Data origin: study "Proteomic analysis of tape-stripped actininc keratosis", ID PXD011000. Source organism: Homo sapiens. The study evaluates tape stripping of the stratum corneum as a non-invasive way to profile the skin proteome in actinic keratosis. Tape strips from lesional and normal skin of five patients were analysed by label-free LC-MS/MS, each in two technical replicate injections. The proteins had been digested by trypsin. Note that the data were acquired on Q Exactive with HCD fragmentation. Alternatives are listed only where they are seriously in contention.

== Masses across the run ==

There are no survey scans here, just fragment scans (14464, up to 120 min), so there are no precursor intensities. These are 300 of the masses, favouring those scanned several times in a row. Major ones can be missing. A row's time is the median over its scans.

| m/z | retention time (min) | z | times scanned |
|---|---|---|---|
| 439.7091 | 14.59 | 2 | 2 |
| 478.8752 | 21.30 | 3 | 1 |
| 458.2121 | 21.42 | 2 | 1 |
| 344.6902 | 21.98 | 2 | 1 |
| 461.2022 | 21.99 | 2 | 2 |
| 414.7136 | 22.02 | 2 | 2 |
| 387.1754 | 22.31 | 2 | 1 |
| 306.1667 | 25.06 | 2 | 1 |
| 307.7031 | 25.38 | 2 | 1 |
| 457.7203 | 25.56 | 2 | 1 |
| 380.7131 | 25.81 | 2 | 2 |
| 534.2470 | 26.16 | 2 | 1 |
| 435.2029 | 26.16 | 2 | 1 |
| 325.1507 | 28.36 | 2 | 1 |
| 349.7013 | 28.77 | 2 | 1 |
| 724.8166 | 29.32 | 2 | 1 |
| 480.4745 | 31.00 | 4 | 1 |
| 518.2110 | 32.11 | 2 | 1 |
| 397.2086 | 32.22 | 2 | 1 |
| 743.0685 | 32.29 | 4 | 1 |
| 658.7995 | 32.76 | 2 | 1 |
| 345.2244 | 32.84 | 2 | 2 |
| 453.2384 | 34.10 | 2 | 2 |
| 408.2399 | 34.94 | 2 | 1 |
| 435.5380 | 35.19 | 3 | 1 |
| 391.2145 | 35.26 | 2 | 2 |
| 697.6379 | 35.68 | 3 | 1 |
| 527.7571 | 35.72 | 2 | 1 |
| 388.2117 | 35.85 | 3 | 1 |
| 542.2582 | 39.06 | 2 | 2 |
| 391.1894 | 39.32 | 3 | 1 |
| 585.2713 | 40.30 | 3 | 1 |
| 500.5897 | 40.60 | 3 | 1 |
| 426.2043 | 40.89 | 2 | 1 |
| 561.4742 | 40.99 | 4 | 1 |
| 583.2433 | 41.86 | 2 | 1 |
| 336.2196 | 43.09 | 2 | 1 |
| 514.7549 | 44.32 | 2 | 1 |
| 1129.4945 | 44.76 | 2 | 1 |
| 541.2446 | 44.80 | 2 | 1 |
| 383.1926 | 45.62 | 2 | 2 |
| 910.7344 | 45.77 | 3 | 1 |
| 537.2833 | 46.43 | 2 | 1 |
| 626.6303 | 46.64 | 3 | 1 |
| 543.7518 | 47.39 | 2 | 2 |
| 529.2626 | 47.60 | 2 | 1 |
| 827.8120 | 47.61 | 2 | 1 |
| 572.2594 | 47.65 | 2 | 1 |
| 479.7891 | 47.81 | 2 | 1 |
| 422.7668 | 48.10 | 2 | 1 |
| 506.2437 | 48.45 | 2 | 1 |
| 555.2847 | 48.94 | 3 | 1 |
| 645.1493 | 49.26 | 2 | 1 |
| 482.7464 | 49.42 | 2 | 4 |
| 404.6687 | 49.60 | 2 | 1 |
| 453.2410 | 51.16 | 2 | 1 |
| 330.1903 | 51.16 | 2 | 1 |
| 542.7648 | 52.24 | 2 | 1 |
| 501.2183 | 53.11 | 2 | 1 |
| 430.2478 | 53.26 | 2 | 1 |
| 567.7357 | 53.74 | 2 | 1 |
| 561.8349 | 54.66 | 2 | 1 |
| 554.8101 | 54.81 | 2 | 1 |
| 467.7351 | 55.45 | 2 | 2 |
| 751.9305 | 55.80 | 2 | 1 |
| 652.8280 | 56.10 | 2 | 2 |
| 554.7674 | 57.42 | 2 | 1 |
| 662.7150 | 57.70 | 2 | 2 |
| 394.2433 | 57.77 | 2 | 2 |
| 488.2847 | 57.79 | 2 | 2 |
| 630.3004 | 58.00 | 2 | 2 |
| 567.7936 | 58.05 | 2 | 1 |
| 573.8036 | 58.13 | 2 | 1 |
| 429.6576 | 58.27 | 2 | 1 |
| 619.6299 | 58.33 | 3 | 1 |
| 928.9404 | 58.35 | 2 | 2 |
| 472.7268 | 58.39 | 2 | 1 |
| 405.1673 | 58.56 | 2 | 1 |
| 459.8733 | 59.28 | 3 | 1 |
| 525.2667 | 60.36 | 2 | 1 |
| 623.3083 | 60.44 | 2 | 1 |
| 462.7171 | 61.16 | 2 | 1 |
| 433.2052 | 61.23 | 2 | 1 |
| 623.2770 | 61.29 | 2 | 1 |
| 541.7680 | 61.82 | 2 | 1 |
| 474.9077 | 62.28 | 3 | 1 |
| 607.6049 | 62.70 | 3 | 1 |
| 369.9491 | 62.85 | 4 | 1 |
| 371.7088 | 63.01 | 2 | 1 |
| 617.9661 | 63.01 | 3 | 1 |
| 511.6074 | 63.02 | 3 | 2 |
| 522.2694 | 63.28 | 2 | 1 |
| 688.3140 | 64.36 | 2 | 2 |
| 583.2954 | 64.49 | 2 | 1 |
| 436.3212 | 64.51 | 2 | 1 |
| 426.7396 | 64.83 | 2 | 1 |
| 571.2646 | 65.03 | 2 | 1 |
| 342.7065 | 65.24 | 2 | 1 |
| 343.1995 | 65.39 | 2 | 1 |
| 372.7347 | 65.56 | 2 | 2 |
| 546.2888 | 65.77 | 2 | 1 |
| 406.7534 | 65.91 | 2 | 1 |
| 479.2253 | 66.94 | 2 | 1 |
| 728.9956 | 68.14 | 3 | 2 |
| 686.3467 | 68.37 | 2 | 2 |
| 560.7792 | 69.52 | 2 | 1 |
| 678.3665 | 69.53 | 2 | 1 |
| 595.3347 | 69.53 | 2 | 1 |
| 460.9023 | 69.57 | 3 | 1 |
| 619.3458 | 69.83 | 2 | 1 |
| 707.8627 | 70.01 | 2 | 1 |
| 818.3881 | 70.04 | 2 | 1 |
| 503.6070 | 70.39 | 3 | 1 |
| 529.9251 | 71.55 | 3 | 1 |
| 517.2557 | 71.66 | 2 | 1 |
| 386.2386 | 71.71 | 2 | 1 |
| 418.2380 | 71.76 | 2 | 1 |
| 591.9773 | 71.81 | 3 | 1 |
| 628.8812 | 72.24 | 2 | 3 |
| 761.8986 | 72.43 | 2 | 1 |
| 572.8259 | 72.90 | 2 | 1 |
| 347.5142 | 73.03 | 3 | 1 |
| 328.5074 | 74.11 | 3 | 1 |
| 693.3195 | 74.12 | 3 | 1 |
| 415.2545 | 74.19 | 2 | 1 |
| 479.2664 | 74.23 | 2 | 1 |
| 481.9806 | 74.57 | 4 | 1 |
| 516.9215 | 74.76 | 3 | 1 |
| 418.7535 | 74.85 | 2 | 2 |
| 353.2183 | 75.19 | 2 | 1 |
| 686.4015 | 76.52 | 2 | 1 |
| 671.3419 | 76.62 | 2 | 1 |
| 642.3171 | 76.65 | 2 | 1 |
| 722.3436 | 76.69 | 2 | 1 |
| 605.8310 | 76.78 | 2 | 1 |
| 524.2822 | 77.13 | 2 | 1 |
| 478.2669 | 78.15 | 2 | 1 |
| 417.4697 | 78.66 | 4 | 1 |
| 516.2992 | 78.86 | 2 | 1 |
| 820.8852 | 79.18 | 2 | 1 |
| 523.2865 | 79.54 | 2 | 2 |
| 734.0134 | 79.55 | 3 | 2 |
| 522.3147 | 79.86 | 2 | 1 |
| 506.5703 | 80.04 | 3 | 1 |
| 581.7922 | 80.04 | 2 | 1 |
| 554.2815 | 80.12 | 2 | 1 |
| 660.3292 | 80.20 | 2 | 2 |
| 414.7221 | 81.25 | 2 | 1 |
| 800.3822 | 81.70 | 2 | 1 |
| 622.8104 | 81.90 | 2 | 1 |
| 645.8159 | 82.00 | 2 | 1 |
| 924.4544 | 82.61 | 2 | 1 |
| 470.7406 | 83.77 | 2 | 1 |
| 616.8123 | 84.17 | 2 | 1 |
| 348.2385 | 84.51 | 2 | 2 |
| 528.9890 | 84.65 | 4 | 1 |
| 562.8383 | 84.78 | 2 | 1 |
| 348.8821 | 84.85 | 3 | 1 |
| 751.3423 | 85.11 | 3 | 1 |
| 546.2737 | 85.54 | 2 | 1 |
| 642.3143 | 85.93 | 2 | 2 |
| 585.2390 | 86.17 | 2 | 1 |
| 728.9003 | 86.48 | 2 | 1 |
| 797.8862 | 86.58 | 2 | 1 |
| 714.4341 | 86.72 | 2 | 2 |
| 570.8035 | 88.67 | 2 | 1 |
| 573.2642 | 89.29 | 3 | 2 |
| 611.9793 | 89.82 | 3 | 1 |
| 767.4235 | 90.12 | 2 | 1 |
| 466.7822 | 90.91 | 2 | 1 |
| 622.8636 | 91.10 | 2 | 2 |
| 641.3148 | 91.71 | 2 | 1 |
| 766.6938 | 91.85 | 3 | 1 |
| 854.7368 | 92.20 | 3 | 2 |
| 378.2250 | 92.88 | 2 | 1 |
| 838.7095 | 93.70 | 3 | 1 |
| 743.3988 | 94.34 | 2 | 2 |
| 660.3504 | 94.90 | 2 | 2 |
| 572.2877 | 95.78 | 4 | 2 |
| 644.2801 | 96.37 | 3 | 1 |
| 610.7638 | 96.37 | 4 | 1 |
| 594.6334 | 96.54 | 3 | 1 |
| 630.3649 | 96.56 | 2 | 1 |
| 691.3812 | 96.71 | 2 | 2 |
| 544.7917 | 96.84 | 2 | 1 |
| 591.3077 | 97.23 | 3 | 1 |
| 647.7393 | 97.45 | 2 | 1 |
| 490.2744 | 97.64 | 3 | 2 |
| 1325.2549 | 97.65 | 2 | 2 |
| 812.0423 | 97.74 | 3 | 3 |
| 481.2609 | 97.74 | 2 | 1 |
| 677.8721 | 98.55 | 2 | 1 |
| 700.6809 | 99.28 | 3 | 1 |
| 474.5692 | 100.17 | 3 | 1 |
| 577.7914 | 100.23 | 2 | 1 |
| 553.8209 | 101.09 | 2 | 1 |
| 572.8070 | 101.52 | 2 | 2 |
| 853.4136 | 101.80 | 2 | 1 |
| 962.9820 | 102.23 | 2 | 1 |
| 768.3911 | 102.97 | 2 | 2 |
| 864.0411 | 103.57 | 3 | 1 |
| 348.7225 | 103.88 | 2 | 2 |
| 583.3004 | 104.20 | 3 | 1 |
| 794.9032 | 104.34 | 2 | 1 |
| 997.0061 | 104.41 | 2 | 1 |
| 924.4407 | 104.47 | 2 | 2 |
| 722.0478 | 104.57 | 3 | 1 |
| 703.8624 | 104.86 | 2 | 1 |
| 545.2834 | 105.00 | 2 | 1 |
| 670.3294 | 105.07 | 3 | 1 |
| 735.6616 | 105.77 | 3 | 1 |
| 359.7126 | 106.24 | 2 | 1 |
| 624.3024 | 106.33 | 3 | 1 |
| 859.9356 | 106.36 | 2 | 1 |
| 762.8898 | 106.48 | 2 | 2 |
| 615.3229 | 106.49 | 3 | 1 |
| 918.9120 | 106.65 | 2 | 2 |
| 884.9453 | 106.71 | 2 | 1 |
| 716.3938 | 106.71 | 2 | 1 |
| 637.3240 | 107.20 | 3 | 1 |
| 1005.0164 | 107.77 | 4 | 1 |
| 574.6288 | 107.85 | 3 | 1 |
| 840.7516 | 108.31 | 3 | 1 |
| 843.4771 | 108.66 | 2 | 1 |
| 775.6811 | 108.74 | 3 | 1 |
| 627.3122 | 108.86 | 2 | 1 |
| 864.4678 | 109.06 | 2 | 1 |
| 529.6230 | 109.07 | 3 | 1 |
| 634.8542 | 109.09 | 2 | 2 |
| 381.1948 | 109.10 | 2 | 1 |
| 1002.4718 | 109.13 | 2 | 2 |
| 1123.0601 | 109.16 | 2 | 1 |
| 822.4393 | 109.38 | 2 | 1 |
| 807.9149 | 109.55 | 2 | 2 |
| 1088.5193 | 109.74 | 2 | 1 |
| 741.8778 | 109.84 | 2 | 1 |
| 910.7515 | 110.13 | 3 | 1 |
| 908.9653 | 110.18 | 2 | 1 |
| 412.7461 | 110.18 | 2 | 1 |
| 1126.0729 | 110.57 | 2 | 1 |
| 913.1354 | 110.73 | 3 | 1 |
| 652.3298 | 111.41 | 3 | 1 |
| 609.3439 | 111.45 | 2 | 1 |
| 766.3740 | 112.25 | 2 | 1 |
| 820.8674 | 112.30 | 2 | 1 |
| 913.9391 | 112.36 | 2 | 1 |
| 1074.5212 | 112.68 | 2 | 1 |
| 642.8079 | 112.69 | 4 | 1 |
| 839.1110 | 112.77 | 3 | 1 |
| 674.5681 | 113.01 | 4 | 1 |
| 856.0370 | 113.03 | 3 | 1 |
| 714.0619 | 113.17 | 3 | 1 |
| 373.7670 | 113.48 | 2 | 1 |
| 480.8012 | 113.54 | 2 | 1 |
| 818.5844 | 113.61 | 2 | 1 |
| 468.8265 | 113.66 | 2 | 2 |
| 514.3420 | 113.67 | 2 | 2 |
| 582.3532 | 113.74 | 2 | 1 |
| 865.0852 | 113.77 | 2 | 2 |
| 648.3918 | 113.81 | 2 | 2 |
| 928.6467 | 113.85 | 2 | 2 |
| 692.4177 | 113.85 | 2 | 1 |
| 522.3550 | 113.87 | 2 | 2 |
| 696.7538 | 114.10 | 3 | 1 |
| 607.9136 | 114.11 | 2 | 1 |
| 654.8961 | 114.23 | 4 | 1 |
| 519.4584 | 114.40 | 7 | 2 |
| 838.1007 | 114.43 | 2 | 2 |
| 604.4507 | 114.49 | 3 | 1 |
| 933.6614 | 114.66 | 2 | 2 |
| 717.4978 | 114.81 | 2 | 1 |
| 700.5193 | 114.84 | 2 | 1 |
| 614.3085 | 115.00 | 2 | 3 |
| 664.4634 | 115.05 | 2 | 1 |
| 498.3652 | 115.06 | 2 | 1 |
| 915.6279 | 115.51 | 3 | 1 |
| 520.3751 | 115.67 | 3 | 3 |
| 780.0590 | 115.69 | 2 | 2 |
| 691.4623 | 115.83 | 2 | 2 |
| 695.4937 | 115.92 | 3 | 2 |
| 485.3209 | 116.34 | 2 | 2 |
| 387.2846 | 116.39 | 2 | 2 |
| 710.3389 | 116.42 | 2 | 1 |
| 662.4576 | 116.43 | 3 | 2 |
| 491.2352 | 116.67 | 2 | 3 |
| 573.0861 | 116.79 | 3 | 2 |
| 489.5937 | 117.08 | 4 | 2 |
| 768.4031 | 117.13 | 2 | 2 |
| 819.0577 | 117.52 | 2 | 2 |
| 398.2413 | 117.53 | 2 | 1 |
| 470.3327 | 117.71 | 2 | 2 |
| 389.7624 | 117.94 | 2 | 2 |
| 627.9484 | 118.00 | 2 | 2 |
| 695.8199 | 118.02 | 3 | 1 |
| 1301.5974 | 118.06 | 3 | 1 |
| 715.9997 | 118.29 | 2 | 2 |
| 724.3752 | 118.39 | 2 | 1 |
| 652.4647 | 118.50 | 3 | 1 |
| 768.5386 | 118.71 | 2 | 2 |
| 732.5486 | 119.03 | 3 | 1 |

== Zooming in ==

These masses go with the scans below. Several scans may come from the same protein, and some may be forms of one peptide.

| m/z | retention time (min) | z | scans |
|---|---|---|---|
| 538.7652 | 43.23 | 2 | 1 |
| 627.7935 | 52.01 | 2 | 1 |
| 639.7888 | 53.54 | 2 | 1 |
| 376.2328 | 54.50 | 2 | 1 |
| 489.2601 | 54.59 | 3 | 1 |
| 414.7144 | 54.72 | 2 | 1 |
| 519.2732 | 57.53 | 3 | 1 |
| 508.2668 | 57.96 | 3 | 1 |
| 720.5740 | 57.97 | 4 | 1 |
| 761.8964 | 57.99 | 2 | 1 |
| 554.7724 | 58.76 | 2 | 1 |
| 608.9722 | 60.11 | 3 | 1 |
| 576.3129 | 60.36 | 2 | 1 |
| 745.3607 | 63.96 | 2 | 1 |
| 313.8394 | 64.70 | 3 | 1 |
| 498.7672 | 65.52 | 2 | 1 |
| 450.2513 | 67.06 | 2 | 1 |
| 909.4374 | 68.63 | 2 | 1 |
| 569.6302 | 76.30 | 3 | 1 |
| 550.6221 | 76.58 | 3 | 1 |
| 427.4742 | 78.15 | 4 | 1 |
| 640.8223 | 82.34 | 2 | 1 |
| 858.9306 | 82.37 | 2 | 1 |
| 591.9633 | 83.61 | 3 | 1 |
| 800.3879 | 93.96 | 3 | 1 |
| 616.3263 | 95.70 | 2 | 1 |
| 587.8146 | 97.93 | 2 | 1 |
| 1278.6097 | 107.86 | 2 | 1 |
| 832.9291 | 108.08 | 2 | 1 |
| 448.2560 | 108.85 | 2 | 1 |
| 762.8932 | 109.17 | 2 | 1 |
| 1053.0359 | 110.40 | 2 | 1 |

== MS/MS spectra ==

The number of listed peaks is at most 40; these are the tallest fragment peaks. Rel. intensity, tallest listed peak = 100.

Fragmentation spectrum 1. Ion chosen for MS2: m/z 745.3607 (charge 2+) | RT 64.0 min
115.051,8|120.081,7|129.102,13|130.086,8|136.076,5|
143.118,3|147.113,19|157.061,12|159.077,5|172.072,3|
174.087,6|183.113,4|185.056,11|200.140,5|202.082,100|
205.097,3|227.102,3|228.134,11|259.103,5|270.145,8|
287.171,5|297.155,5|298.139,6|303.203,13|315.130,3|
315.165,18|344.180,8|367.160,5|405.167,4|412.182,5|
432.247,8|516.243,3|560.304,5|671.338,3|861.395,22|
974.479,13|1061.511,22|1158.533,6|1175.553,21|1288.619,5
Ranked matches:
1) SNLNSLD(cam)EQEGVK: uncertain
2) SNLNSLDE(cam)QEGVK: outside chance
From: Gamma-glutamylcyclotransferase (GGCT, O75223), if the peptide is right
Assignments (first sequence): 129.10 y1-H2O | 130.09 y1-NH3 | 147.11 y1 | 174.09 a2 | 185.06 b2-NH3 | 200.14 internal-NL-CO | 202.08 b2 | 228.13 internal-NL | 287.17 a3 | 297.16 b3-H2O | 298.14 b3-NH3 | 303.20 y3 | 315.13 internal-QEG | 315.17 b3 | 412.18 b4-NH3 | 432.25 y4 | 516.24 b5 | 560.30 y5 | 671.34 y6-H2O | 861.40 y7 | 974.48 y8 | 1061.51 y9 | 1158.53 y10-NH3 | 1175.55 y10

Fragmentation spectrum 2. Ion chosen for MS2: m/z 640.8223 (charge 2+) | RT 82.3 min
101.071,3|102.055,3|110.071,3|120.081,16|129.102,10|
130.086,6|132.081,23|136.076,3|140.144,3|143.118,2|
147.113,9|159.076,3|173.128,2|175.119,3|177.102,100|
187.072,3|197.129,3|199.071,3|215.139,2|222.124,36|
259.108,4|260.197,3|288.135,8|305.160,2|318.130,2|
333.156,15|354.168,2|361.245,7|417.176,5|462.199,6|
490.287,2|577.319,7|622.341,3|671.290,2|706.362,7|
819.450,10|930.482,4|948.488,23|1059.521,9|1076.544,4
Ranked matches:
1) (cam)-FQELESETLK: probable
From: Prostatic acid phosphatase (ACP3, P15309)
Assignments: 101.07 Q immonium | 102.06 E immonium | 120.08 F immonium | 129.10 y1-H2O | 130.09 y1-NH3 | 147.11 y1 | 177.10 a1 | 197.13 internal-TL-H2O | 215.14 internal-TL | 260.20 y2 | 305.16 a2 | 318.13 internal-SET | 333.16 b2 | 361.25 y3 | 462.20 b3 | 490.29 y4 | 577.32 y5 | 706.36 y6 | 819.45 y7 | 930.48 y8-H2O | 948.49 y8 | 1059.52 y9-NH3 | 1076.54 y9

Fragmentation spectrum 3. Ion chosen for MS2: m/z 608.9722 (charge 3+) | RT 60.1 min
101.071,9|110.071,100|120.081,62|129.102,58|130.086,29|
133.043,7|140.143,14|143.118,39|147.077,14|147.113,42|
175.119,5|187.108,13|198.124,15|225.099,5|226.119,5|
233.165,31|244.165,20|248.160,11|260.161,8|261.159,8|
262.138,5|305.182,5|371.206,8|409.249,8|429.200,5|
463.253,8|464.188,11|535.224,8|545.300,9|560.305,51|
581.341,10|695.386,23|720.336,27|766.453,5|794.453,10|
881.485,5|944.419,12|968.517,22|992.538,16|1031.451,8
Ranked matches:
1) DVRPINVSSHC(cam)PSAGTK: secure
From: Kallikrein-5 (KLK5, Q9Y337)
Assignments: 110.07 H immonium | 129.10 y1-H2O | 130.09 y1-NH3 | 133.04 C(cam) immonium | 147.11 y1 | 187.11 a2 | 225.10 internal-SH | 226.12 b4-NH3^2+ | 248.16 y2 | 305.18 y3 | 371.21 b3 | 429.20 y8^2+ | 463.25 y5 | 560.31 y6 | 581.34 b5 | 695.39 b6 | 720.34 y7 | 766.45 a7 | 794.45 b7 | 881.49 b8 | 944.42 y9 | 968.52 b9 | 1031.45 y10

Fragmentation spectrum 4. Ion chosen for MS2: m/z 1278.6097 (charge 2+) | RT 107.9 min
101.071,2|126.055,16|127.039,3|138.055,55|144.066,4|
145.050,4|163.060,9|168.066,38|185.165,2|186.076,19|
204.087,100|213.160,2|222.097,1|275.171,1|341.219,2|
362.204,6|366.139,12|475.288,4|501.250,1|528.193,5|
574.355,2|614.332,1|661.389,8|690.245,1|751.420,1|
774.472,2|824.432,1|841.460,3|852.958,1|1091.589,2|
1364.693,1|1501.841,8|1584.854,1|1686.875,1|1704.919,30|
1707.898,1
Ranked matches:
1) VLQC(cam)LN(HexNAc2Hex4)ISVLSQK: probable
From: Kallikrein-5 (KLK5, Q9Y337)
Assignments: 101.07 Q immonium | 138.06 HexNAc fragment | 144.07 HexNAc fragment | 168.07 HexNAc-2H2O | 185.17 a2 | 186.08 HexNAc-H2O | 204.09 HexNAc | 213.16 b2 | 275.17 y2 | 341.22 b3 | 362.20 y3 | 366.14 HexHexNAc | 475.29 y4 | 501.25 b4 | 528.19 Hex2HexNAc | 574.36 y5 | 614.33 b5 | 661.39 y6 | 751.42 Y0^2+ | 774.47 y7 | 824.43 b7-NH3 | 841.46 b7 | 852.96 Y1^2+ | 1501.84 Y0 | 1704.92 Y1

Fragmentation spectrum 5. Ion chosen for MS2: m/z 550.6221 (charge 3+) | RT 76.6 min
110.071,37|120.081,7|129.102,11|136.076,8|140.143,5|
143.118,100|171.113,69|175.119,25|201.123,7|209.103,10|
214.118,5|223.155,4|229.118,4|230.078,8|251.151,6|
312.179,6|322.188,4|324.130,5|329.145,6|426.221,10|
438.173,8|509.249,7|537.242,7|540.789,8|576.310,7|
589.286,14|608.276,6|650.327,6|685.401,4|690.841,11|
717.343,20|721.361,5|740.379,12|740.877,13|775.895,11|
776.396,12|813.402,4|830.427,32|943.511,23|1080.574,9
Ranked matches:
1) VAVNDAHLLQYNHR: secure
From: Galectin-3 (LGALS3, P17931)
Assignments: 110.07 H immonium | 136.08 Y immonium | 143.12 a2 | 171.11 b2 | 175.12 y1 | 209.10 internal-AH | 214.12 internal-VN | 223.16 internal-HL-CO | 230.08 internal-ND | 251.15 internal-HL | 312.18 y2 | 322.19 internal-AHL | 324.13 internal-DAH | 329.15 internal-VND | 426.22 y3 | 438.17 internal-NDAH | 540.79 y8^2+ | 576.31 y9^2+ | 589.29 y4 | 690.84 y11^2+ | 717.34 y5 | 740.38 y12^2+ | 740.88 y12^2+ iso1 | 775.90 y13^2+ | 776.40 y13^2+ iso1 | 813.40 y6-NH3 | 830.43 y6 | 943.51 y7 | 1080.57 y8

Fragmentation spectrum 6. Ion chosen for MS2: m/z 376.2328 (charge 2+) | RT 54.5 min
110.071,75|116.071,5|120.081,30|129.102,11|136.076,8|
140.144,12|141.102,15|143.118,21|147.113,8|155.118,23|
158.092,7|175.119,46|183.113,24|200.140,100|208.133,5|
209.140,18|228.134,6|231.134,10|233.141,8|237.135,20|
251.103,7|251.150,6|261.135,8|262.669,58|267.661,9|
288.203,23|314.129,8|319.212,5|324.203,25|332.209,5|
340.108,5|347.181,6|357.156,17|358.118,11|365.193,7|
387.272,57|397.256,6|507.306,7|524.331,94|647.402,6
Ranked matches:
1) AGVHVRI: favoured
From: Creatine kinase S-type, mitochondrial (CKMT2, P17540), if the peptide is right
Assignments: 110.07 H immonium | 200.14 a3 | 209.14 internal-VH-CO | 228.13 b3 | 237.14 internal-VH | 262.67 y4^2+ | 288.20 y2 | 347.18 b4-H2O | 365.19 b4 | 387.27 y3 | 507.31 y4-NH3 | 524.33 y4

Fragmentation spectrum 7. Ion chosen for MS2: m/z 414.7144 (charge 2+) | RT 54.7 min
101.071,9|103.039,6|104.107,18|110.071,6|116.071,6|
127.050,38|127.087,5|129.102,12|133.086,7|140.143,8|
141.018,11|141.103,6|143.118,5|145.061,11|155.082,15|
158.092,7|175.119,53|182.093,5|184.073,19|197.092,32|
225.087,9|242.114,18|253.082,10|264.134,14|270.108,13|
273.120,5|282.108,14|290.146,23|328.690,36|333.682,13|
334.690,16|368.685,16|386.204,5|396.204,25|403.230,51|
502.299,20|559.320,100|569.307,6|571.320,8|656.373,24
Ranked matches:
1) (cam)-DPGVLDR: favoured
2) D(cam)PGVLDR: outside chance
From: Protein S100-A11 (S100A11, P31949)
Assignments (first sequence): 127.09 internal-PG-CO | 145.06 a1 | 155.08 internal-PG | 158.09 y1-NH3 | 175.12 y1 | 242.11 a2 | 270.11 b2 | 273.12 y2-NH3 | 290.15 y2 | 328.69 y6^2+ | 386.20 y3-NH3 | 403.23 y3 | 502.30 y4 | 559.32 y5 | 656.37 y6

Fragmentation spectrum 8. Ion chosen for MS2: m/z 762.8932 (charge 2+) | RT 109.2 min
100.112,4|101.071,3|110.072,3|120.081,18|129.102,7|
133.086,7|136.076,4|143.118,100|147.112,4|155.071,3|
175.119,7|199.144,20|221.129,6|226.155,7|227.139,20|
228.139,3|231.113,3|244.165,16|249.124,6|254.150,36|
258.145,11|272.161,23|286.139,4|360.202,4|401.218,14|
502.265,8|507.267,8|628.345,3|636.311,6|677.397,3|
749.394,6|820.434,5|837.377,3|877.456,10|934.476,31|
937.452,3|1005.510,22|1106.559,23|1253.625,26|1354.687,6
Ranked matches:
1) (cam)-LTFTAGGAIEFGQR: probable
From: WW domain-binding protein 2 (WBP2, Q969T9)
Assignments: 101.07 Q immonium | 120.08 F immonium | 143.12 a1 | 175.12 y1 | 221.13 internal-TF-CO | 231.11 internal-TF-H2O | 244.17 a2 | 249.12 internal-TF | 254.15 b2-H2O | 272.16 b2 | 360.20 y3 | 401.22 b3-H2O | 502.27 b4-H2O | 507.27 y4 | 636.31 y5 | 749.39 y6 | 820.43 y7 | 877.46 y8 | 934.48 y9 | 1005.51 y10 | 1106.56 y11 | 1253.63 y12 | 1354.69 y13

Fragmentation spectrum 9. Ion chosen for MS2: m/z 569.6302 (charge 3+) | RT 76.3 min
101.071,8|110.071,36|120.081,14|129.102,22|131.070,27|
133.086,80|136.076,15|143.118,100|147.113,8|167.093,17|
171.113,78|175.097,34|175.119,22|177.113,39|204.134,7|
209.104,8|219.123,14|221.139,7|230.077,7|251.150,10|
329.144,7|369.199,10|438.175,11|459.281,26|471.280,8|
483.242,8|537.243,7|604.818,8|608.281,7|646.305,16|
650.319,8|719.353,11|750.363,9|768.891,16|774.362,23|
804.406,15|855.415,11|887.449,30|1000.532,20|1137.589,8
Compared with scan 5, this peptide measures about 57.02 Da heavier. Shared peaks include scan 5's b2 and y1. Shifted by that mass: that scan's y2 to 369.20, y3 to 483.24, y4 to 646.31, y5 to 774.36, y6 to 887.45.
Ranked matches:
1) VAVNDAHLLQYNH(cam)R: probable
From: Galectin-3 (LGALS3, P17931)
Assignments: 101.07 Q immonium | 110.07 H immonium | 136.08 Y immonium | 143.12 a2 | 171.11 b2 | 175.12 y1 | 209.10 internal-AH | 230.08 internal-ND | 251.15 internal-HL | 329.14 internal-VND | 369.20 y2 | 438.18 internal-NDAH | 483.24 y3 | 604.82 y9^2+ | 646.31 y4 | 719.35 y11^2+ | 768.89 y12^2+ | 774.36 y5 | 804.41 y13^2+ | 887.45 y6 | 1000.53 y7 | 1137.59 y8

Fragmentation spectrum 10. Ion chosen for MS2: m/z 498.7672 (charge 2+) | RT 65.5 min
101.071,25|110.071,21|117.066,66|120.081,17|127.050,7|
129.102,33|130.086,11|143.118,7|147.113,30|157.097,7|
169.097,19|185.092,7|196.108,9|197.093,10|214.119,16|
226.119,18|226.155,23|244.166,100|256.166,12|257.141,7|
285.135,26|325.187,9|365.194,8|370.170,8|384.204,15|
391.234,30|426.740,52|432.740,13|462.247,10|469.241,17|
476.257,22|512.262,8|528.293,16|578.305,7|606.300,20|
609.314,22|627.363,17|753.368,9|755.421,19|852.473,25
Ranked matches:
1) (cam)-SPQVHFPK: probable
From: Kallikrein-5 (KLK5, Q9Y337)
Assignments: 101.07 Q immonium | 110.07 H immonium | 117.07 a1 | 120.08 F immonium | 129.10 y1-H2O | 130.09 y1-NH3 | 147.11 y1 | 214.12 a2 | 226.12 internal-PQ | 226.16 y2-H2O | 244.17 y2 | 257.14 internal-HF-CO | 285.14 internal-HF | 325.19 internal-PQV | 365.19 internal-QVH | 370.17 b3 | 384.20 internal-VHF | 391.23 y3 | 426.74 y7^2+ | 462.25 internal-PQVH | 469.24 b4 | 512.26 internal-QVHF | 528.29 y4 | 578.31 a5 | 606.30 b5 | 609.31 internal-PQVHF | 627.36 y5 | 753.37 b6 | 755.42 y6 | 852.47 y7

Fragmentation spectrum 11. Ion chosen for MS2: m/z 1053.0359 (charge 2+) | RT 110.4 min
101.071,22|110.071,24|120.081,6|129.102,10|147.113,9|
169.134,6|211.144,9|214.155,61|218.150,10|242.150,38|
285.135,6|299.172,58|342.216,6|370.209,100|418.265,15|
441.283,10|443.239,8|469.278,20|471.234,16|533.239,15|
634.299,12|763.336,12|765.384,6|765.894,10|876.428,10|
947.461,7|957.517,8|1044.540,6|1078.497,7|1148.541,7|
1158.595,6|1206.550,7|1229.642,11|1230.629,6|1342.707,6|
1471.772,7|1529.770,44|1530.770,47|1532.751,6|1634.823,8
Ranked matches:
1) SVFHYEIANSPEEAISLAK: secure
From: 14-3-3 protein sigma (SFN, P31947)
Assignments: 110.07 H immonium | 120.08 F immonium | 129.10 y1-H2O | 147.11 y1 | 218.15 y2 | 299.17 internal-IAN | 418.27 y4 | 443.24 a4 | 471.23 b4 | 634.30 b5 | 763.34 b6 | 876.43 b7 | 947.46 b8 | 957.52 y9 | 1044.54 y10 | 1148.54 b10 | 1158.60 y11 | 1229.64 y12 | 1342.71 y13 | 1471.77 y14 | 1634.82 y15

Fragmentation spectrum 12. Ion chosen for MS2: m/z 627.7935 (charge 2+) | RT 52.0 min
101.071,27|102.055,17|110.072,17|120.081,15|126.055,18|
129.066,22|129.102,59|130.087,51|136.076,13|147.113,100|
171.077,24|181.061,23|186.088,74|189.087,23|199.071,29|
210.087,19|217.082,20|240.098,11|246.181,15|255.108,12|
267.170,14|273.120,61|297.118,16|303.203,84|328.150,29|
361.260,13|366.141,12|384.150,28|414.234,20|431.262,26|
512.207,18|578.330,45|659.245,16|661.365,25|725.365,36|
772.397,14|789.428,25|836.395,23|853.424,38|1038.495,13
Ranked matches:
1) ESGQQM(ox)FQGVK: secure
From: Kallikrein-5 (KLK5, Q9Y337)
Assignments: 101.07 Q immonium | 102.06 a1 | 120.08 F immonium | 129.10 y1-H2O | 130.09 y1-NH3 | 147.11 y1 | 186.09 internal-GQ | 189.09 a2 | 199.07 b2-H2O | 217.08 b2 | 246.18 y2 | 255.11 internal-SGQ-H2O | 273.12 internal-SGQ | 303.20 y3 | 384.15 b4-H2O | 414.23 y4-NH3 | 431.26 y4 | 512.21 b5-H2O | 578.33 y5 | 659.25 b6-H2O | 661.37 y6-CH4SO | 725.37 y6 | 789.43 y7-CH4SO | 836.40 y7-NH3 | 853.42 y7

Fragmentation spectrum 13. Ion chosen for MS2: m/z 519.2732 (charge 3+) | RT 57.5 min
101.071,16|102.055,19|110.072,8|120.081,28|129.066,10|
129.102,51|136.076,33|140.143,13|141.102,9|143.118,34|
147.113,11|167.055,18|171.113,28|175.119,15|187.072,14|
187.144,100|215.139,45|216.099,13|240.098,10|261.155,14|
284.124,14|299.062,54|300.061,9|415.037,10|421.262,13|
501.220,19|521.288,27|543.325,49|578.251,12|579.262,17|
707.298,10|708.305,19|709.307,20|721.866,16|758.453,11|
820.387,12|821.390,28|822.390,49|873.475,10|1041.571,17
Ranked matches:
1) LGETNPADSKPGTIR: secure
From: Nucleoside diphosphate kinase B (NME2, P22392) (or a close relative)
Assignments: 102.06 E immonium | 143.12 a2 | 171.11 b2 | 175.12 y1 | 284.12 internal-PAD | 521.29 y10^2+ | 543.33 y5 | 721.87 y14^2+ | 758.45 y7 | 873.48 y8 | 1041.57 y10

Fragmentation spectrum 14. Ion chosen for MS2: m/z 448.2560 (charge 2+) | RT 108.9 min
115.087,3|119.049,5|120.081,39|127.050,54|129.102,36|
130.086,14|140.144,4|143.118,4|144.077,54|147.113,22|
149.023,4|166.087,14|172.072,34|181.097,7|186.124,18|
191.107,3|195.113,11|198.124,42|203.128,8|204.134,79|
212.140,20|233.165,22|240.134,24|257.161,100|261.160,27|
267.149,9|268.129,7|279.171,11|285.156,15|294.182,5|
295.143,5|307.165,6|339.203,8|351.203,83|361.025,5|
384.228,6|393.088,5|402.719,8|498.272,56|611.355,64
Ranked matches:
1) (cam)-NIIFFGK: probable
From: Serpin B5 (SERPINB5, P36952)
Assignments: 120.08 F immonium | 129.10 y1-H2O | 130.09 y1-NH3 | 144.08 a1 | 147.11 y1 | 172.07 b1 | 186.12 y2-H2O | 204.13 y2 | 233.17 internal-IF-CO | 257.16 a2 | 261.16 internal-IF | 267.15 internal-FF-CO | 268.13 b2-NH3 | 285.16 b2 | 295.14 internal-FF | 351.20 y3 | 498.27 y4 | 611.36 y5

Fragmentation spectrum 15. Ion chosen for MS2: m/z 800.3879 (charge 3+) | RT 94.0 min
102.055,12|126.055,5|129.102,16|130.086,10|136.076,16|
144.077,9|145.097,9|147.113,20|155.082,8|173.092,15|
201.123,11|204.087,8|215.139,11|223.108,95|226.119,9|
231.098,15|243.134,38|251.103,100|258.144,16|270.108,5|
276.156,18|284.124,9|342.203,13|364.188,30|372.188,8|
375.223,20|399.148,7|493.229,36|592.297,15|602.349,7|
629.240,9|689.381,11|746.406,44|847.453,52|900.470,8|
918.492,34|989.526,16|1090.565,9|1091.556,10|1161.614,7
Ranked matches:
1) SYIEVTEEGTEATAATGSNIVEK: secure
From: Serpin B7 (SERPINB7, O75635)
Assignments: 102.06 E immonium | 129.10 y1-H2O | 130.09 y1-NH3 | 136.08 Y immonium | 145.10 internal-AT-CO | 147.11 y1 | 155.08 internal-AT-H2O | 173.09 internal-AT | 201.12 internal-VT | 215.14 internal-IE-CO | 223.11 a2 | 231.10 internal-TE | 243.13 internal-IE | 251.10 b2 | 258.14 y2-H2O | 276.16 y2 | 342.20 internal-IEV | 364.19 b3 | 372.19 internal-GSNI | 375.22 y3 | 493.23 b4 | 592.30 b5 | 602.35 y5 | 689.38 y6 | 746.41 y7 | 847.45 y8 | 900.47 y9-H2O | 918.49 y9 | 989.53 y10 | 1090.57 y11 | 1161.61 y12

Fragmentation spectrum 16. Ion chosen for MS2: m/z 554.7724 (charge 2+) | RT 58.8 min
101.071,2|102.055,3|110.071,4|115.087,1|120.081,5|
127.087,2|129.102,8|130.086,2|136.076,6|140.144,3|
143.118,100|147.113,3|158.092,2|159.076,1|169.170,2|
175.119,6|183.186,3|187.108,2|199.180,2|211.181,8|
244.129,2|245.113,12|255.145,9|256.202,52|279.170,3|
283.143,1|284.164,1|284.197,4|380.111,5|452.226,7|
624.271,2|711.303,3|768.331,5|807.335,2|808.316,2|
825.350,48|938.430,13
Ranked matches:
1) (cam)-LLGGSGDNYR: probable
From: Isoform 2 of Dermokine (DMKN, Q6E0U4-2)
Assignments: 136.08 Y immonium | 143.12 a1 | 158.09 y1-NH3 | 175.12 y1 | 256.20 a2 | 284.20 b2 | 452.23 y3 | 624.27 y5 | 711.30 y6 | 768.33 y7 | 807.34 y8-H2O | 808.32 y8-NH3 | 825.35 y8 | 938.43 y9

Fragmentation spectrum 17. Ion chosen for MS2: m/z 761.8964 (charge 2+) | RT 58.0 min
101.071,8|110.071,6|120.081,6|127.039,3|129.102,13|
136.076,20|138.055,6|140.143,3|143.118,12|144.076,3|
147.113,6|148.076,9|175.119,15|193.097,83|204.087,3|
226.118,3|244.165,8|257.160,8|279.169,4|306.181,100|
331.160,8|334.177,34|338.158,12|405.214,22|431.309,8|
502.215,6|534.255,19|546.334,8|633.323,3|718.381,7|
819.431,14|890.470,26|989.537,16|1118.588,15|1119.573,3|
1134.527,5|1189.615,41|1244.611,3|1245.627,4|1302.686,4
Ranked matches:
1) (cam)-YLAEVATGDDKKR: favoured
From: 14-3-3 protein sigma (SFN, P31947), if the peptide is right
Assignments: 136.08 Y immonium | 175.12 y1 | 193.10 a1 | 306.18 a2 | 334.18 b2 | 405.21 b3 | 431.31 y3 | 534.26 b4 | 546.33 y4 | 633.32 b5 | 718.38 y6 | 819.43 y7 | 890.47 y8 | 989.54 y9 | 1118.59 y10 | 1189.62 y11

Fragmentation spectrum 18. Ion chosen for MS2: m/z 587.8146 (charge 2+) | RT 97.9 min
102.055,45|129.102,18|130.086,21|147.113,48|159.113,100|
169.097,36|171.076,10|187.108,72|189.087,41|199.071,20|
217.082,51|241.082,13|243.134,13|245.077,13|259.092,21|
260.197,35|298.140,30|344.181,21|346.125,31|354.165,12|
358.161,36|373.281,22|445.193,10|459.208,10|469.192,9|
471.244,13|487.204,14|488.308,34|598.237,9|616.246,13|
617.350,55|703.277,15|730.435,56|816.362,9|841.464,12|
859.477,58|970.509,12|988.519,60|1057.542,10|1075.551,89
Ranked matches:
1) VSEEIEDIIK: secure
From: Gamma-glutamylcyclotransferase (GGCT, O75223)
Assignments: 102.06 E immonium | 129.10 y1-H2O | 130.09 y1-NH3 | 147.11 y1 | 159.11 a2 | 169.10 b2-H2O | 187.11 b2 | 189.09 internal-SE-CO | 199.07 internal-SE-H2O | 217.08 internal-SE | 241.08 internal-EE-H2O | 243.13 internal-EI | 245.08 internal-ED | 259.09 internal-EE | 260.20 y2 | 298.14 b3-H2O | 346.13 internal-SEE | 358.16 internal-IED | 373.28 y3 | 445.19 b4 | 459.21 internal-SEEI | 471.24 internal-IEDI | 487.20 internal-EIED | 488.31 y4 | 617.35 y5 | 730.44 y6 | 841.46 y7-H2O | 859.48 y7 | 970.51 y8-H2O | 988.52 y8 | 1057.54 y9-H2O | 1075.55 y9

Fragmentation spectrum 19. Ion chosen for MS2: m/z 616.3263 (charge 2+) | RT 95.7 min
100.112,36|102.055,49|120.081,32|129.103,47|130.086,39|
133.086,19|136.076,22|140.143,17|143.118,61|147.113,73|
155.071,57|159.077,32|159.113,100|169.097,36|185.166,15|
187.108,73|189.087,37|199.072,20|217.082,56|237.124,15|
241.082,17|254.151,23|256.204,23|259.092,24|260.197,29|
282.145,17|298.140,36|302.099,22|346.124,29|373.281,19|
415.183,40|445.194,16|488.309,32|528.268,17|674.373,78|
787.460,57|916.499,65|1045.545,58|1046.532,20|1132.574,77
Compared with scan 18, this peptide measures about 57.02 Da heavier. The peaks in common include that scan's b2, b4, y1, y2, y3 and y4. Moved by the same mass: scan 18's y5 to 674.37, y6 to 787.46, y7 to 916.50, y8 to 1045.55, y9 to 1132.57.
Ranked matches:
1) VSEEIE(cam)DIIK: favoured
From: Gamma-glutamylcyclotransferase (GGCT, O75223), if the peptide is right
Assignments: 102.06 E immonium | 129.10 y1-H2O | 130.09 y1-NH3 | 147.11 y1 | 159.11 a2 | 169.10 b2-H2O | 187.11 b2 | 189.09 internal-SE-CO | 199.07 internal-SE-H2O | 217.08 internal-SE | 241.08 internal-EE-H2O | 259.09 internal-EE | 260.20 y2 | 298.14 b3-H2O | 302.10 internal-E(cam)D | 346.12 internal-SEE | 373.28 y3 | 415.18 internal-IE(cam)D | 445.19 b4 | 488.31 y4 | 528.27 internal-IE(cam)DI | 674.37 y5 | 787.46 y6 | 916.50 y7 | 1045.55 y8 | 1132.57 y9

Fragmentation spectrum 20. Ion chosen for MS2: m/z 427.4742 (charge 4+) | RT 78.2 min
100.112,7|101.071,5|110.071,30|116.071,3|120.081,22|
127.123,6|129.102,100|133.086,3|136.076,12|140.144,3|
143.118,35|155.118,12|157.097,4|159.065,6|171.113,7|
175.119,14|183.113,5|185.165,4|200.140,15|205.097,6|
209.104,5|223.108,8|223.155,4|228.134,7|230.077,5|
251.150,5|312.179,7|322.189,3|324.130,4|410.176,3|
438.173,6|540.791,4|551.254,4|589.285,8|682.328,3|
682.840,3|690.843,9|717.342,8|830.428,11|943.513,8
Against scan 5, the neutral mass is about 57.02 Da heavier. Recurring here: that scan's y1, y2, y4, y5, y6, y7, y8^2+ and y11^2+. Shifted by that mass: scan 5's b2 to 228.13.
Ranked matches:
1) (cam)-VAVNDAHLLQYNHR: probable
From: Galectin-3 (LGALS3, P17931)
Assignments: 101.07 Q immonium | 110.07 H immonium | 129.10 a1 | 136.08 Y immonium | 143.12 internal-AV-CO | 157.10 b1 | 171.11 internal-AV | 175.12 y1 | 200.14 a2 | 209.10 internal-AH | 223.16 internal-HL-CO | 228.13 b2 | 230.08 internal-ND | 251.15 internal-HL | 312.18 y2 | 322.19 internal-AHL | 324.13 internal-DAH | 438.17 internal-NDAH | 540.79 y8^2+ | 589.29 y4 | 682.33 y11-NH3^2+ | 690.84 y11^2+ | 717.34 y5 | 830.43 y6 | 943.51 y7

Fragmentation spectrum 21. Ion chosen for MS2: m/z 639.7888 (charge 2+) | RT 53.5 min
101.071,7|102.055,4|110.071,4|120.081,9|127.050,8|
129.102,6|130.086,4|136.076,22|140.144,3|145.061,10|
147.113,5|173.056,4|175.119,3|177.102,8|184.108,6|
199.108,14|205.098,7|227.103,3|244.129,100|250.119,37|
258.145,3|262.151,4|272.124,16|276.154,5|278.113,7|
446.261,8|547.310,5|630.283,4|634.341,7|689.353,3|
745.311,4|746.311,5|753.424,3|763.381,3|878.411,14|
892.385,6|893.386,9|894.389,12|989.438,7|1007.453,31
Ranked matches:
1) (cam)-DVEDESTGLEK: favoured
2) D(cam)VEDESTGLEK: outside chance
From: Serpin B5 (SERPINB5, P36952)
Assignments (first sequence): 102.06 E immonium | 129.10 y1-H2O | 130.09 y1-NH3 | 145.06 a1 | 147.11 y1 | 173.06 b1 | 244.13 a2 | 258.15 y2-H2O | 272.12 b2 | 276.15 y2 | 446.26 y4 | 547.31 y5 | 634.34 y6 | 763.38 y7 | 878.41 y8 | 989.44 y9-H2O | 1007.45 y9

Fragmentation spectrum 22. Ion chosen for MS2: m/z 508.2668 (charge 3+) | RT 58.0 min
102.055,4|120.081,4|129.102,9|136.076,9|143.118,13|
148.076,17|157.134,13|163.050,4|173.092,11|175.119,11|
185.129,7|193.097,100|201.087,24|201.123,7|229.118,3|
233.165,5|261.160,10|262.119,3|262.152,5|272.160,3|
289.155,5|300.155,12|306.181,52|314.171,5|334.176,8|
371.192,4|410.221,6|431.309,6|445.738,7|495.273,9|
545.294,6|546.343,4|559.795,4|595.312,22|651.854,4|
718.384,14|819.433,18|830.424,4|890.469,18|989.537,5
Ranked matches:
1) (cam)-YLAEVATGDDKKR: probable
From: 14-3-3 protein sigma (SFN, P31947)
Assignments: 102.06 E immonium | 136.08 Y immonium | 157.13 internal-LA-CO | 173.09 internal-AT | 175.12 y1 | 185.13 internal-LA | 193.10 a1 | 201.09 internal-AE | 201.12 internal-EV-CO | 229.12 internal-EV | 272.16 internal-VAT | 300.16 internal-AEV | 306.18 a2 | 314.17 internal-LAE | 334.18 b2 | 371.19 internal-AEVA | 410.22 y7^2+ | 431.31 y3 | 445.74 y8^2+ | 495.27 y9^2+ | 559.80 y10^2+ | 595.31 y11^2+ | 651.85 y12^2+ | 718.38 y6 | 819.43 y7 | 890.47 y8 | 989.54 y9

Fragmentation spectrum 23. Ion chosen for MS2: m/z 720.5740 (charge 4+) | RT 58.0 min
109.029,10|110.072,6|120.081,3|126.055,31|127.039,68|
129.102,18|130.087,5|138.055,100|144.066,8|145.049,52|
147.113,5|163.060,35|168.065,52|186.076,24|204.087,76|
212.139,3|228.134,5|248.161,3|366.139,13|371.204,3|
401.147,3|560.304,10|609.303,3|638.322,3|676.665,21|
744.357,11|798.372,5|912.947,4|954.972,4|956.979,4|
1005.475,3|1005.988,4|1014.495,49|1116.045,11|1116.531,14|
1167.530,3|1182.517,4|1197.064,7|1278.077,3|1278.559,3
Ranked matches:
1) DVRPIN(HexNAc2Hex4)VSSHC(cam)PSAGTK: probable
From: Kallikrein-5 (KLK5, Q9Y337)
Assignments: 110.07 H immonium | 129.10 y1-H2O | 130.09 y1-NH3 | 138.06 HexNAc fragment | 144.07 HexNAc fragment | 147.11 y1 | 168.07 HexNAc-2H2O | 186.08 HexNAc-H2O | 204.09 HexNAc | 228.13 internal-IN | 248.16 y2 | 366.14 HexHexNAc | 371.20 b3 | 560.30 y6 | 676.67 Y1^3+ | 744.36 Y2^3+ | 798.37 Y3^3+ | 912.95 Y0^2+ | 1014.50 Y1^2+ | 1116.05 Y2^2+ | 1197.06 Y3^2+ | 1278.08 Y4^2+

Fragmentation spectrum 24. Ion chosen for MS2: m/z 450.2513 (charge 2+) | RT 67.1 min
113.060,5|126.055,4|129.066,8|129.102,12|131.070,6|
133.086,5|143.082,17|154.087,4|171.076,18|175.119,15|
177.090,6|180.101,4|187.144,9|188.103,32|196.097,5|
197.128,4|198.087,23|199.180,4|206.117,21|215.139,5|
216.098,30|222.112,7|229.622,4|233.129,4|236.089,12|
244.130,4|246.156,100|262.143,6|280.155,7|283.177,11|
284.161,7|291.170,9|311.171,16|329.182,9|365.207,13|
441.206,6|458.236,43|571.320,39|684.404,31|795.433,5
Ranked matches:
1) NTILPDAR: secure
From: Lysosome-associated membrane glycoprotein 1 (LAMP1, P11279)
Assignments: 175.12 y1 | 187.14 internal-TI-CO | 188.10 a2 | 197.13 internal-TI-H2O | 198.09 b2-H2O | 215.14 internal-TI | 216.10 b2 | 229.62 y4^2+ | 246.16 y2 | 311.17 b3-H2O | 329.18 b3 | 441.21 y4-NH3 | 458.24 y4 | 571.32 y5 | 684.40 y6

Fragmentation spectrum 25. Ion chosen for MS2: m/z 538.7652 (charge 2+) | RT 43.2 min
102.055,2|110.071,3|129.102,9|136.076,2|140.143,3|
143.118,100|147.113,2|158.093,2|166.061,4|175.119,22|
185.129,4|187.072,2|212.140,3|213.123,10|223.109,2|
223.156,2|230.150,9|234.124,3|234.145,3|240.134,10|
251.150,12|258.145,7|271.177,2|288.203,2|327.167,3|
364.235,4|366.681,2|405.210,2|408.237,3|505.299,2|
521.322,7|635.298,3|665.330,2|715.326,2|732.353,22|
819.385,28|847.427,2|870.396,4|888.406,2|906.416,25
Ranked matches:
1) (cam)-ISSPTETER: probable
From: Protein S100-A11 (S100A11, P31949)
Assignments: 102.06 E immonium | 143.12 a1 | 158.09 y1-NH3 | 175.12 y1 | 230.15 a2 | 240.13 b2-H2O | 258.15 b2 | 327.17 b3-H2O | 366.68 y6^2+ | 405.21 y3 | 635.30 y5 | 715.33 y6-NH3 | 732.35 y6 | 819.39 y7 | 888.41 y8-H2O | 906.42 y8

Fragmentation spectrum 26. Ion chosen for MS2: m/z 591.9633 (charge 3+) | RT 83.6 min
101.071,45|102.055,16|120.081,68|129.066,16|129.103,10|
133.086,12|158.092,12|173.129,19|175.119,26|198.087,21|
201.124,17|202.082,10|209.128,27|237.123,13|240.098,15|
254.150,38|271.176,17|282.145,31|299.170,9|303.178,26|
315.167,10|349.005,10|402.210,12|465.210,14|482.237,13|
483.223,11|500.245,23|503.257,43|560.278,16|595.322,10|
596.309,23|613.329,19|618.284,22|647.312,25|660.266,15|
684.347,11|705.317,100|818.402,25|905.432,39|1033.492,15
Ranked matches:
1) (cam)-QISNLQQSISDAEQR: uncertain
From: Keratin, type II cytoskeletal 1 (KRT1, P04264) (or a close relative), if the peptide is right
Assignments: 101.07 Q immonium | 102.06 E immonium | 158.09 a1 | 173.13 internal-IS-CO | 175.12 y1 | 201.12 internal-IS | 202.08 internal-SN | 271.18 a2 | 282.15 b2-NH3 | 299.17 b2 | 303.18 y2 | 315.17 internal-ISN | 482.24 b4-H2O | 483.22 b4-NH3 | 500.25 b4 | 503.26 y4 | 595.32 b5-H2O | 596.31 b5-NH3 | 613.33 b5 | 618.28 y5 | 705.32 y6 | 818.40 y7 | 905.43 y8 | 1033.49 y9

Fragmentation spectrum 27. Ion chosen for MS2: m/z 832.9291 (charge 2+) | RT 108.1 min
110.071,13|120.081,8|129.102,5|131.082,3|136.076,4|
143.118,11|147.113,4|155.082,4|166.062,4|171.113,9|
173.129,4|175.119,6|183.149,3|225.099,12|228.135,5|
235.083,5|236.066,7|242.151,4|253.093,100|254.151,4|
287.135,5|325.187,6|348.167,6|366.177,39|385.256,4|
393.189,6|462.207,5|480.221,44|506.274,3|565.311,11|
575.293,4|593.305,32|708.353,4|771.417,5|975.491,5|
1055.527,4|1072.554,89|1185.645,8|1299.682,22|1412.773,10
Ranked matches:
1) DHINLPGFSGQNPLR: secure
From: Purine nucleoside phosphorylase (PNP, P00491)
Assignments: 110.07 H immonium | 120.08 F immonium | 155.08 internal-PG | 175.12 y1 | 225.10 a2 | 228.14 internal-IN | 235.08 b2-H2O | 253.09 b2 | 325.19 internal-NLP | 348.17 b3-H2O | 366.18 b3 | 385.26 y3 | 462.21 b4-H2O | 480.22 b4 | 565.31 a5 | 575.29 b5-H2O | 593.31 b5 | 771.42 y7 | 1055.53 y10-NH3 | 1072.55 y10 | 1185.65 y11 | 1299.68 y12 | 1412.77 y13

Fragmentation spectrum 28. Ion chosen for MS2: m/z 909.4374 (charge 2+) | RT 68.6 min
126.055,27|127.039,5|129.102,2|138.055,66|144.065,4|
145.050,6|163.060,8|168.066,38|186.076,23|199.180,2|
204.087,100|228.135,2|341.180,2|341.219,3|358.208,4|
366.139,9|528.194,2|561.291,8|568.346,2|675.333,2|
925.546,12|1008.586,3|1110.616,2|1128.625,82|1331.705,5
Ranked matches:
1) LLNINPN(HexNAc2Hex3)K: probable
From: Lysosome-associated membrane glycoprotein 1 (LAMP1, P11279)
Assignments: 129.10 y1-H2O | 138.06 HexNAc fragment | 144.07 HexNAc fragment | 168.07 HexNAc-2H2O | 186.08 HexNAc-H2O | 199.18 a2 | 204.09 HexNAc | 228.14 internal-LN | 341.18 y3-NH3 | 341.22 b3 | 358.21 y3 | 366.14 HexHexNAc | 528.19 Hex2HexNAc | 568.35 b5 | 925.55 Y0 | 1128.63 Y1 | 1331.71 Y2

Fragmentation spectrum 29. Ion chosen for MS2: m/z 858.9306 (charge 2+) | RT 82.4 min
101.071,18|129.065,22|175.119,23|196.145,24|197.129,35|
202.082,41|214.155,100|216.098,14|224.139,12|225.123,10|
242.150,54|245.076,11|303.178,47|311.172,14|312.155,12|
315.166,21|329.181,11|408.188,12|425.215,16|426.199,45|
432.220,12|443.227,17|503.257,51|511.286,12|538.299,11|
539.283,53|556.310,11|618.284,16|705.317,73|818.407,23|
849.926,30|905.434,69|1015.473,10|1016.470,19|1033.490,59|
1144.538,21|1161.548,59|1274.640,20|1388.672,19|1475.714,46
Ranked matches:
1) QISNLQQSISDAEQR: secure
From: Keratin, type II cytoskeletal 1 (KRT1, P04264) (or a close relative)
Assignments: 101.07 a1 | 175.12 y1 | 202.08 internal-SN | 214.16 a2 | 216.10 internal-QS | 224.14 b2-H2O | 225.12 b2-NH3 | 242.15 b2 | 303.18 y2 | 311.17 b3-H2O | 312.16 b3-NH3 | 315.17 internal-ISN | 329.18 b3 | 425.22 b4-H2O | 426.20 b4-NH3 | 432.22 y3 | 443.23 b4 | 503.26 y4 | 538.30 b5-H2O | 539.28 b5-NH3 | 556.31 b5 | 618.28 y5 | 705.32 y6 | 818.41 y7 | 849.93 precursor-H2O^2+ | 905.43 y8 | 1015.47 y9-H2O | 1016.47 y9-NH3 | 1033.49 y9 | 1161.55 y10 | 1274.64 y11 | 1388.67 y12 | 1475.71 y13

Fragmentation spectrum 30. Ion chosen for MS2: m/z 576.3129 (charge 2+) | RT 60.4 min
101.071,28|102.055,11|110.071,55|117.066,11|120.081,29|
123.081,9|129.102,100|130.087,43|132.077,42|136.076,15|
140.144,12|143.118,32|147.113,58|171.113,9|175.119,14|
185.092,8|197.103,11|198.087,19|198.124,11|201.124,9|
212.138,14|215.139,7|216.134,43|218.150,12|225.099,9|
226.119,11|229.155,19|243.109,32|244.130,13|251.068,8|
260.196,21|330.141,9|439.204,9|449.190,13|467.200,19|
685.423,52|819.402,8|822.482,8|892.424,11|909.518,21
Ranked matches:
1) (cam)-GQSHPSLQLK: favoured
From: Interleukin-37 (IL37, Q9NZH6), if the peptide is right
Assignments: 101.07 Q immonium | 110.07 H immonium | 129.10 y1-H2O | 130.09 y1-NH3 | 147.11 y1 | 185.09 internal-PS | 201.12 internal-SL | 225.10 b2-H2O | 243.11 b2 | 260.20 y2 | 330.14 b3 | 439.20 a4 | 449.19 b4-H2O | 467.20 b4 | 685.42 y6 | 822.48 y7 | 892.42 b8 | 909.52 y8

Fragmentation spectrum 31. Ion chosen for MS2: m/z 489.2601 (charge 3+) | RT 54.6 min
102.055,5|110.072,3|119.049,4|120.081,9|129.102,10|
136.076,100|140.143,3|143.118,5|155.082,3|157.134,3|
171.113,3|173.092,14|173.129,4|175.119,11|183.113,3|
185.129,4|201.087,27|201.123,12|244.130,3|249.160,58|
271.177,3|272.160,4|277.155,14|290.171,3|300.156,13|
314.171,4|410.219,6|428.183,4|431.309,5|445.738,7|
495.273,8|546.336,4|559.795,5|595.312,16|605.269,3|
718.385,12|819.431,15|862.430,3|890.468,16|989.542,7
Relative to scan 22, the neutral mass is about 57.02 Da lighter. Shared peaks include that scan's y7, y7^2+, y8, y8^2+, y9, y9^2+, y10^2+ and y11^2+. Moved by the same mass: that scan's b2 to 277.16.
Ranked matches:
1) YLAEVATGDDKKR: secure
From: 14-3-3 protein sigma (SFN, P31947)
Assignments: 102.06 E immonium | 136.08 Y immonium | 143.12 internal-VA-CO | 155.08 internal-AT-H2O | 157.13 internal-LA-CO | 171.11 internal-VA | 173.09 internal-AT | 175.12 y1 | 185.13 internal-LA | 201.09 internal-AE | 244.13 internal-DK | 249.16 a2 | 272.16 internal-VAT | 277.16 b2 | 300.16 internal-AEV | 314.17 internal-LAE | 410.22 y7^2+ | 431.31 y3 | 445.74 y8^2+ | 495.27 y9^2+ | 546.34 y4 | 559.80 y10^2+ | 595.31 y11^2+ | 718.39 y6 | 819.43 y7 | 890.47 y8 | 989.54 y9

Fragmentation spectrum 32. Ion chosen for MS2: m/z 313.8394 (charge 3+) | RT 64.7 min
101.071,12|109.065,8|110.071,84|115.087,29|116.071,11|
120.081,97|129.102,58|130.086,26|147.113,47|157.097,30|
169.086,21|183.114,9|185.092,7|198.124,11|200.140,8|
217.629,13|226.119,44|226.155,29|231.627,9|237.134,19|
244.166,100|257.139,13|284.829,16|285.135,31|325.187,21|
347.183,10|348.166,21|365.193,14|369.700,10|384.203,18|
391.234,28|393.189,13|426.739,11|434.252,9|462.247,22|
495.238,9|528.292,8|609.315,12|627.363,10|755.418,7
Compared with scan 10, this peptide measures about 57.02 Da lighter. The peaks in common include scan 10's y1, y2, y3, y4, y5, y6 and y7^2+.
Ranked matches:
1) SPQVHFPK: secure
From: Kallikrein-5 (KLK5, Q9Y337)
Assignments: 101.07 Q immonium | 110.07 H immonium | 120.08 F immonium | 129.10 y1-H2O | 130.09 y1-NH3 | 147.11 y1 | 157.10 a2 | 185.09 b2 | 198.12 internal-PQ-CO | 226.12 internal-PQ | 226.16 y2-H2O | 237.13 internal-VH | 244.17 y2 | 257.14 internal-HF-CO | 284.83 y7^3+ | 285.14 internal-HF | 325.19 internal-PQV | 365.19 internal-QVH | 369.70 y6-NH3^2+ | 384.20 internal-VHF | 391.23 y3 | 426.74 y7^2+ | 462.25 internal-PQVH | 528.29 y4 | 609.32 internal-PQVHF | 627.36 y5 | 755.42 y6

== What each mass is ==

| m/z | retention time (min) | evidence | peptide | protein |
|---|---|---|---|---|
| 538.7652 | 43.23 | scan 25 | (cam)-ISSPTETER | S100A11 |
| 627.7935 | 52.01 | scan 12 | ESGQQM(ox)FQGVK | KLK5 |
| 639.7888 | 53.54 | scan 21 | (cam)-DVEDESTGLEK (site uncertain) | SERPINB5 |
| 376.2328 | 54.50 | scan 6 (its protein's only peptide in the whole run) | AGVHVRI (uncertain) | CKMT2, if the peptide is right (rests on one peptide) |
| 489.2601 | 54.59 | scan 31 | YLAEVATGDDKKR | SFN |
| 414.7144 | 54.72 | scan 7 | (cam)-DPGVLDR (site uncertain) | S100A11 |
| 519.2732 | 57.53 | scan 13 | LGETNPADSKPGTIR | NME2 (or a close relative) |
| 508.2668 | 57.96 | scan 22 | (cam)-YLAEVATGDDKKR | SFN |
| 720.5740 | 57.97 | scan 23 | DVRPIN(HexNAc2Hex4)VSSHC(cam)PSAGTK | KLK5 |
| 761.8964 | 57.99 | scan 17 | (cam)-YLAEVATGDDKKR (uncertain) | SFN, if the peptide is right |
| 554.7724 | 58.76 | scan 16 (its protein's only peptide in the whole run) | (cam)-LLGGSGDNYR | DMKN (rests on one peptide) |
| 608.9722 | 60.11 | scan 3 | DVRPINVSSHC(cam)PSAGTK | KLK5 |
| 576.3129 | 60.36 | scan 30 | (cam)-GQSHPSLQLK (uncertain) | IL37, if the peptide is right |
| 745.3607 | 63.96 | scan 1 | SNLNSLD(cam)EQEGVK (only a guess) | GGCT, if the peptide is right |
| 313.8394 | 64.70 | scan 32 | SPQVHFPK | KLK5 |
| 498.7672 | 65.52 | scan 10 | (cam)-SPQVHFPK | KLK5 |
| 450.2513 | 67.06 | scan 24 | NTILPDAR | LAMP1 |
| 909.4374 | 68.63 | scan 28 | LLNINPN(HexNAc2Hex3)K | LAMP1 |
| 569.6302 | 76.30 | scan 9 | VAVNDAHLLQYNH(cam)R | LGALS3 |
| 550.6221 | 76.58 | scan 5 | VAVNDAHLLQYNHR | LGALS3 |
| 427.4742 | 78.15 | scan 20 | (cam)-VAVNDAHLLQYNHR | LGALS3 |
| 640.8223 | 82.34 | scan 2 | (cam)-FQELESETLK | ACP3 |
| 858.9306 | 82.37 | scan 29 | QISNLQQSISDAEQR | KRT1 (or a close relative) |
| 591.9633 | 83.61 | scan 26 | (cam)-QISNLQQSISDAEQR (only a guess) | KRT1 (or a close relative), if the peptide is right |
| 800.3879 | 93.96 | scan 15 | SYIEVTEEGTEATAATGSNIVEK | SERPINB7 |
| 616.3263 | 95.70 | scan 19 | VSEEIE(cam)DIIK (uncertain) | GGCT, if the peptide is right |
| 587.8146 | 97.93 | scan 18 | VSEEIEDIIK | GGCT |
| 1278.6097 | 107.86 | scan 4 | VLQC(cam)LN(HexNAc2Hex4)ISVLSQK | KLK5 |
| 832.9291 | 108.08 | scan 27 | DHINLPGFSGQNPLR | PNP |
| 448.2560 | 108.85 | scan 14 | (cam)-NIIFFGK | SERPINB5 |
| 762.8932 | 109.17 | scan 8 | (cam)-LTFTAGGAIEFGQR | WBP2 |
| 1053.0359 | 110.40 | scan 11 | SVFHYEIANSPEEAISLAK | SFN |

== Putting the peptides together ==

- Scans 3, 4, 10, 12, 23 and 32: 4 peptides of Kallikrein-5 (KLK5, Q9Y337). These scans cover residues 128-138, 168-184 and 195-215 of its 293 residues.
- Scans 7 and 25: 2 peptides of Protein S100-A11 (S100A11, P31949). These scans cover residues 4-12 and 56-62 of its 105 residues.
- Scans 11, 22 and 31: 2 peptides of 14-3-3 protein sigma (SFN, P31947). These scans cover residues 130-142 and 177-195 of its 248 residues. Scan 17 may belong here too.
- Scans 14 and 21: 2 peptides of Serpin B5 (SERPINB5, P36952). These scans cover residues 235-245 and 365-371 of its 375 residues.
- Scans 24 and 28: 2 peptides of Lysosome-associated membrane glycoprotein 1 (LAMP1, P11279). These scans cover residues 255-262 and 307-314 of its 417 residues.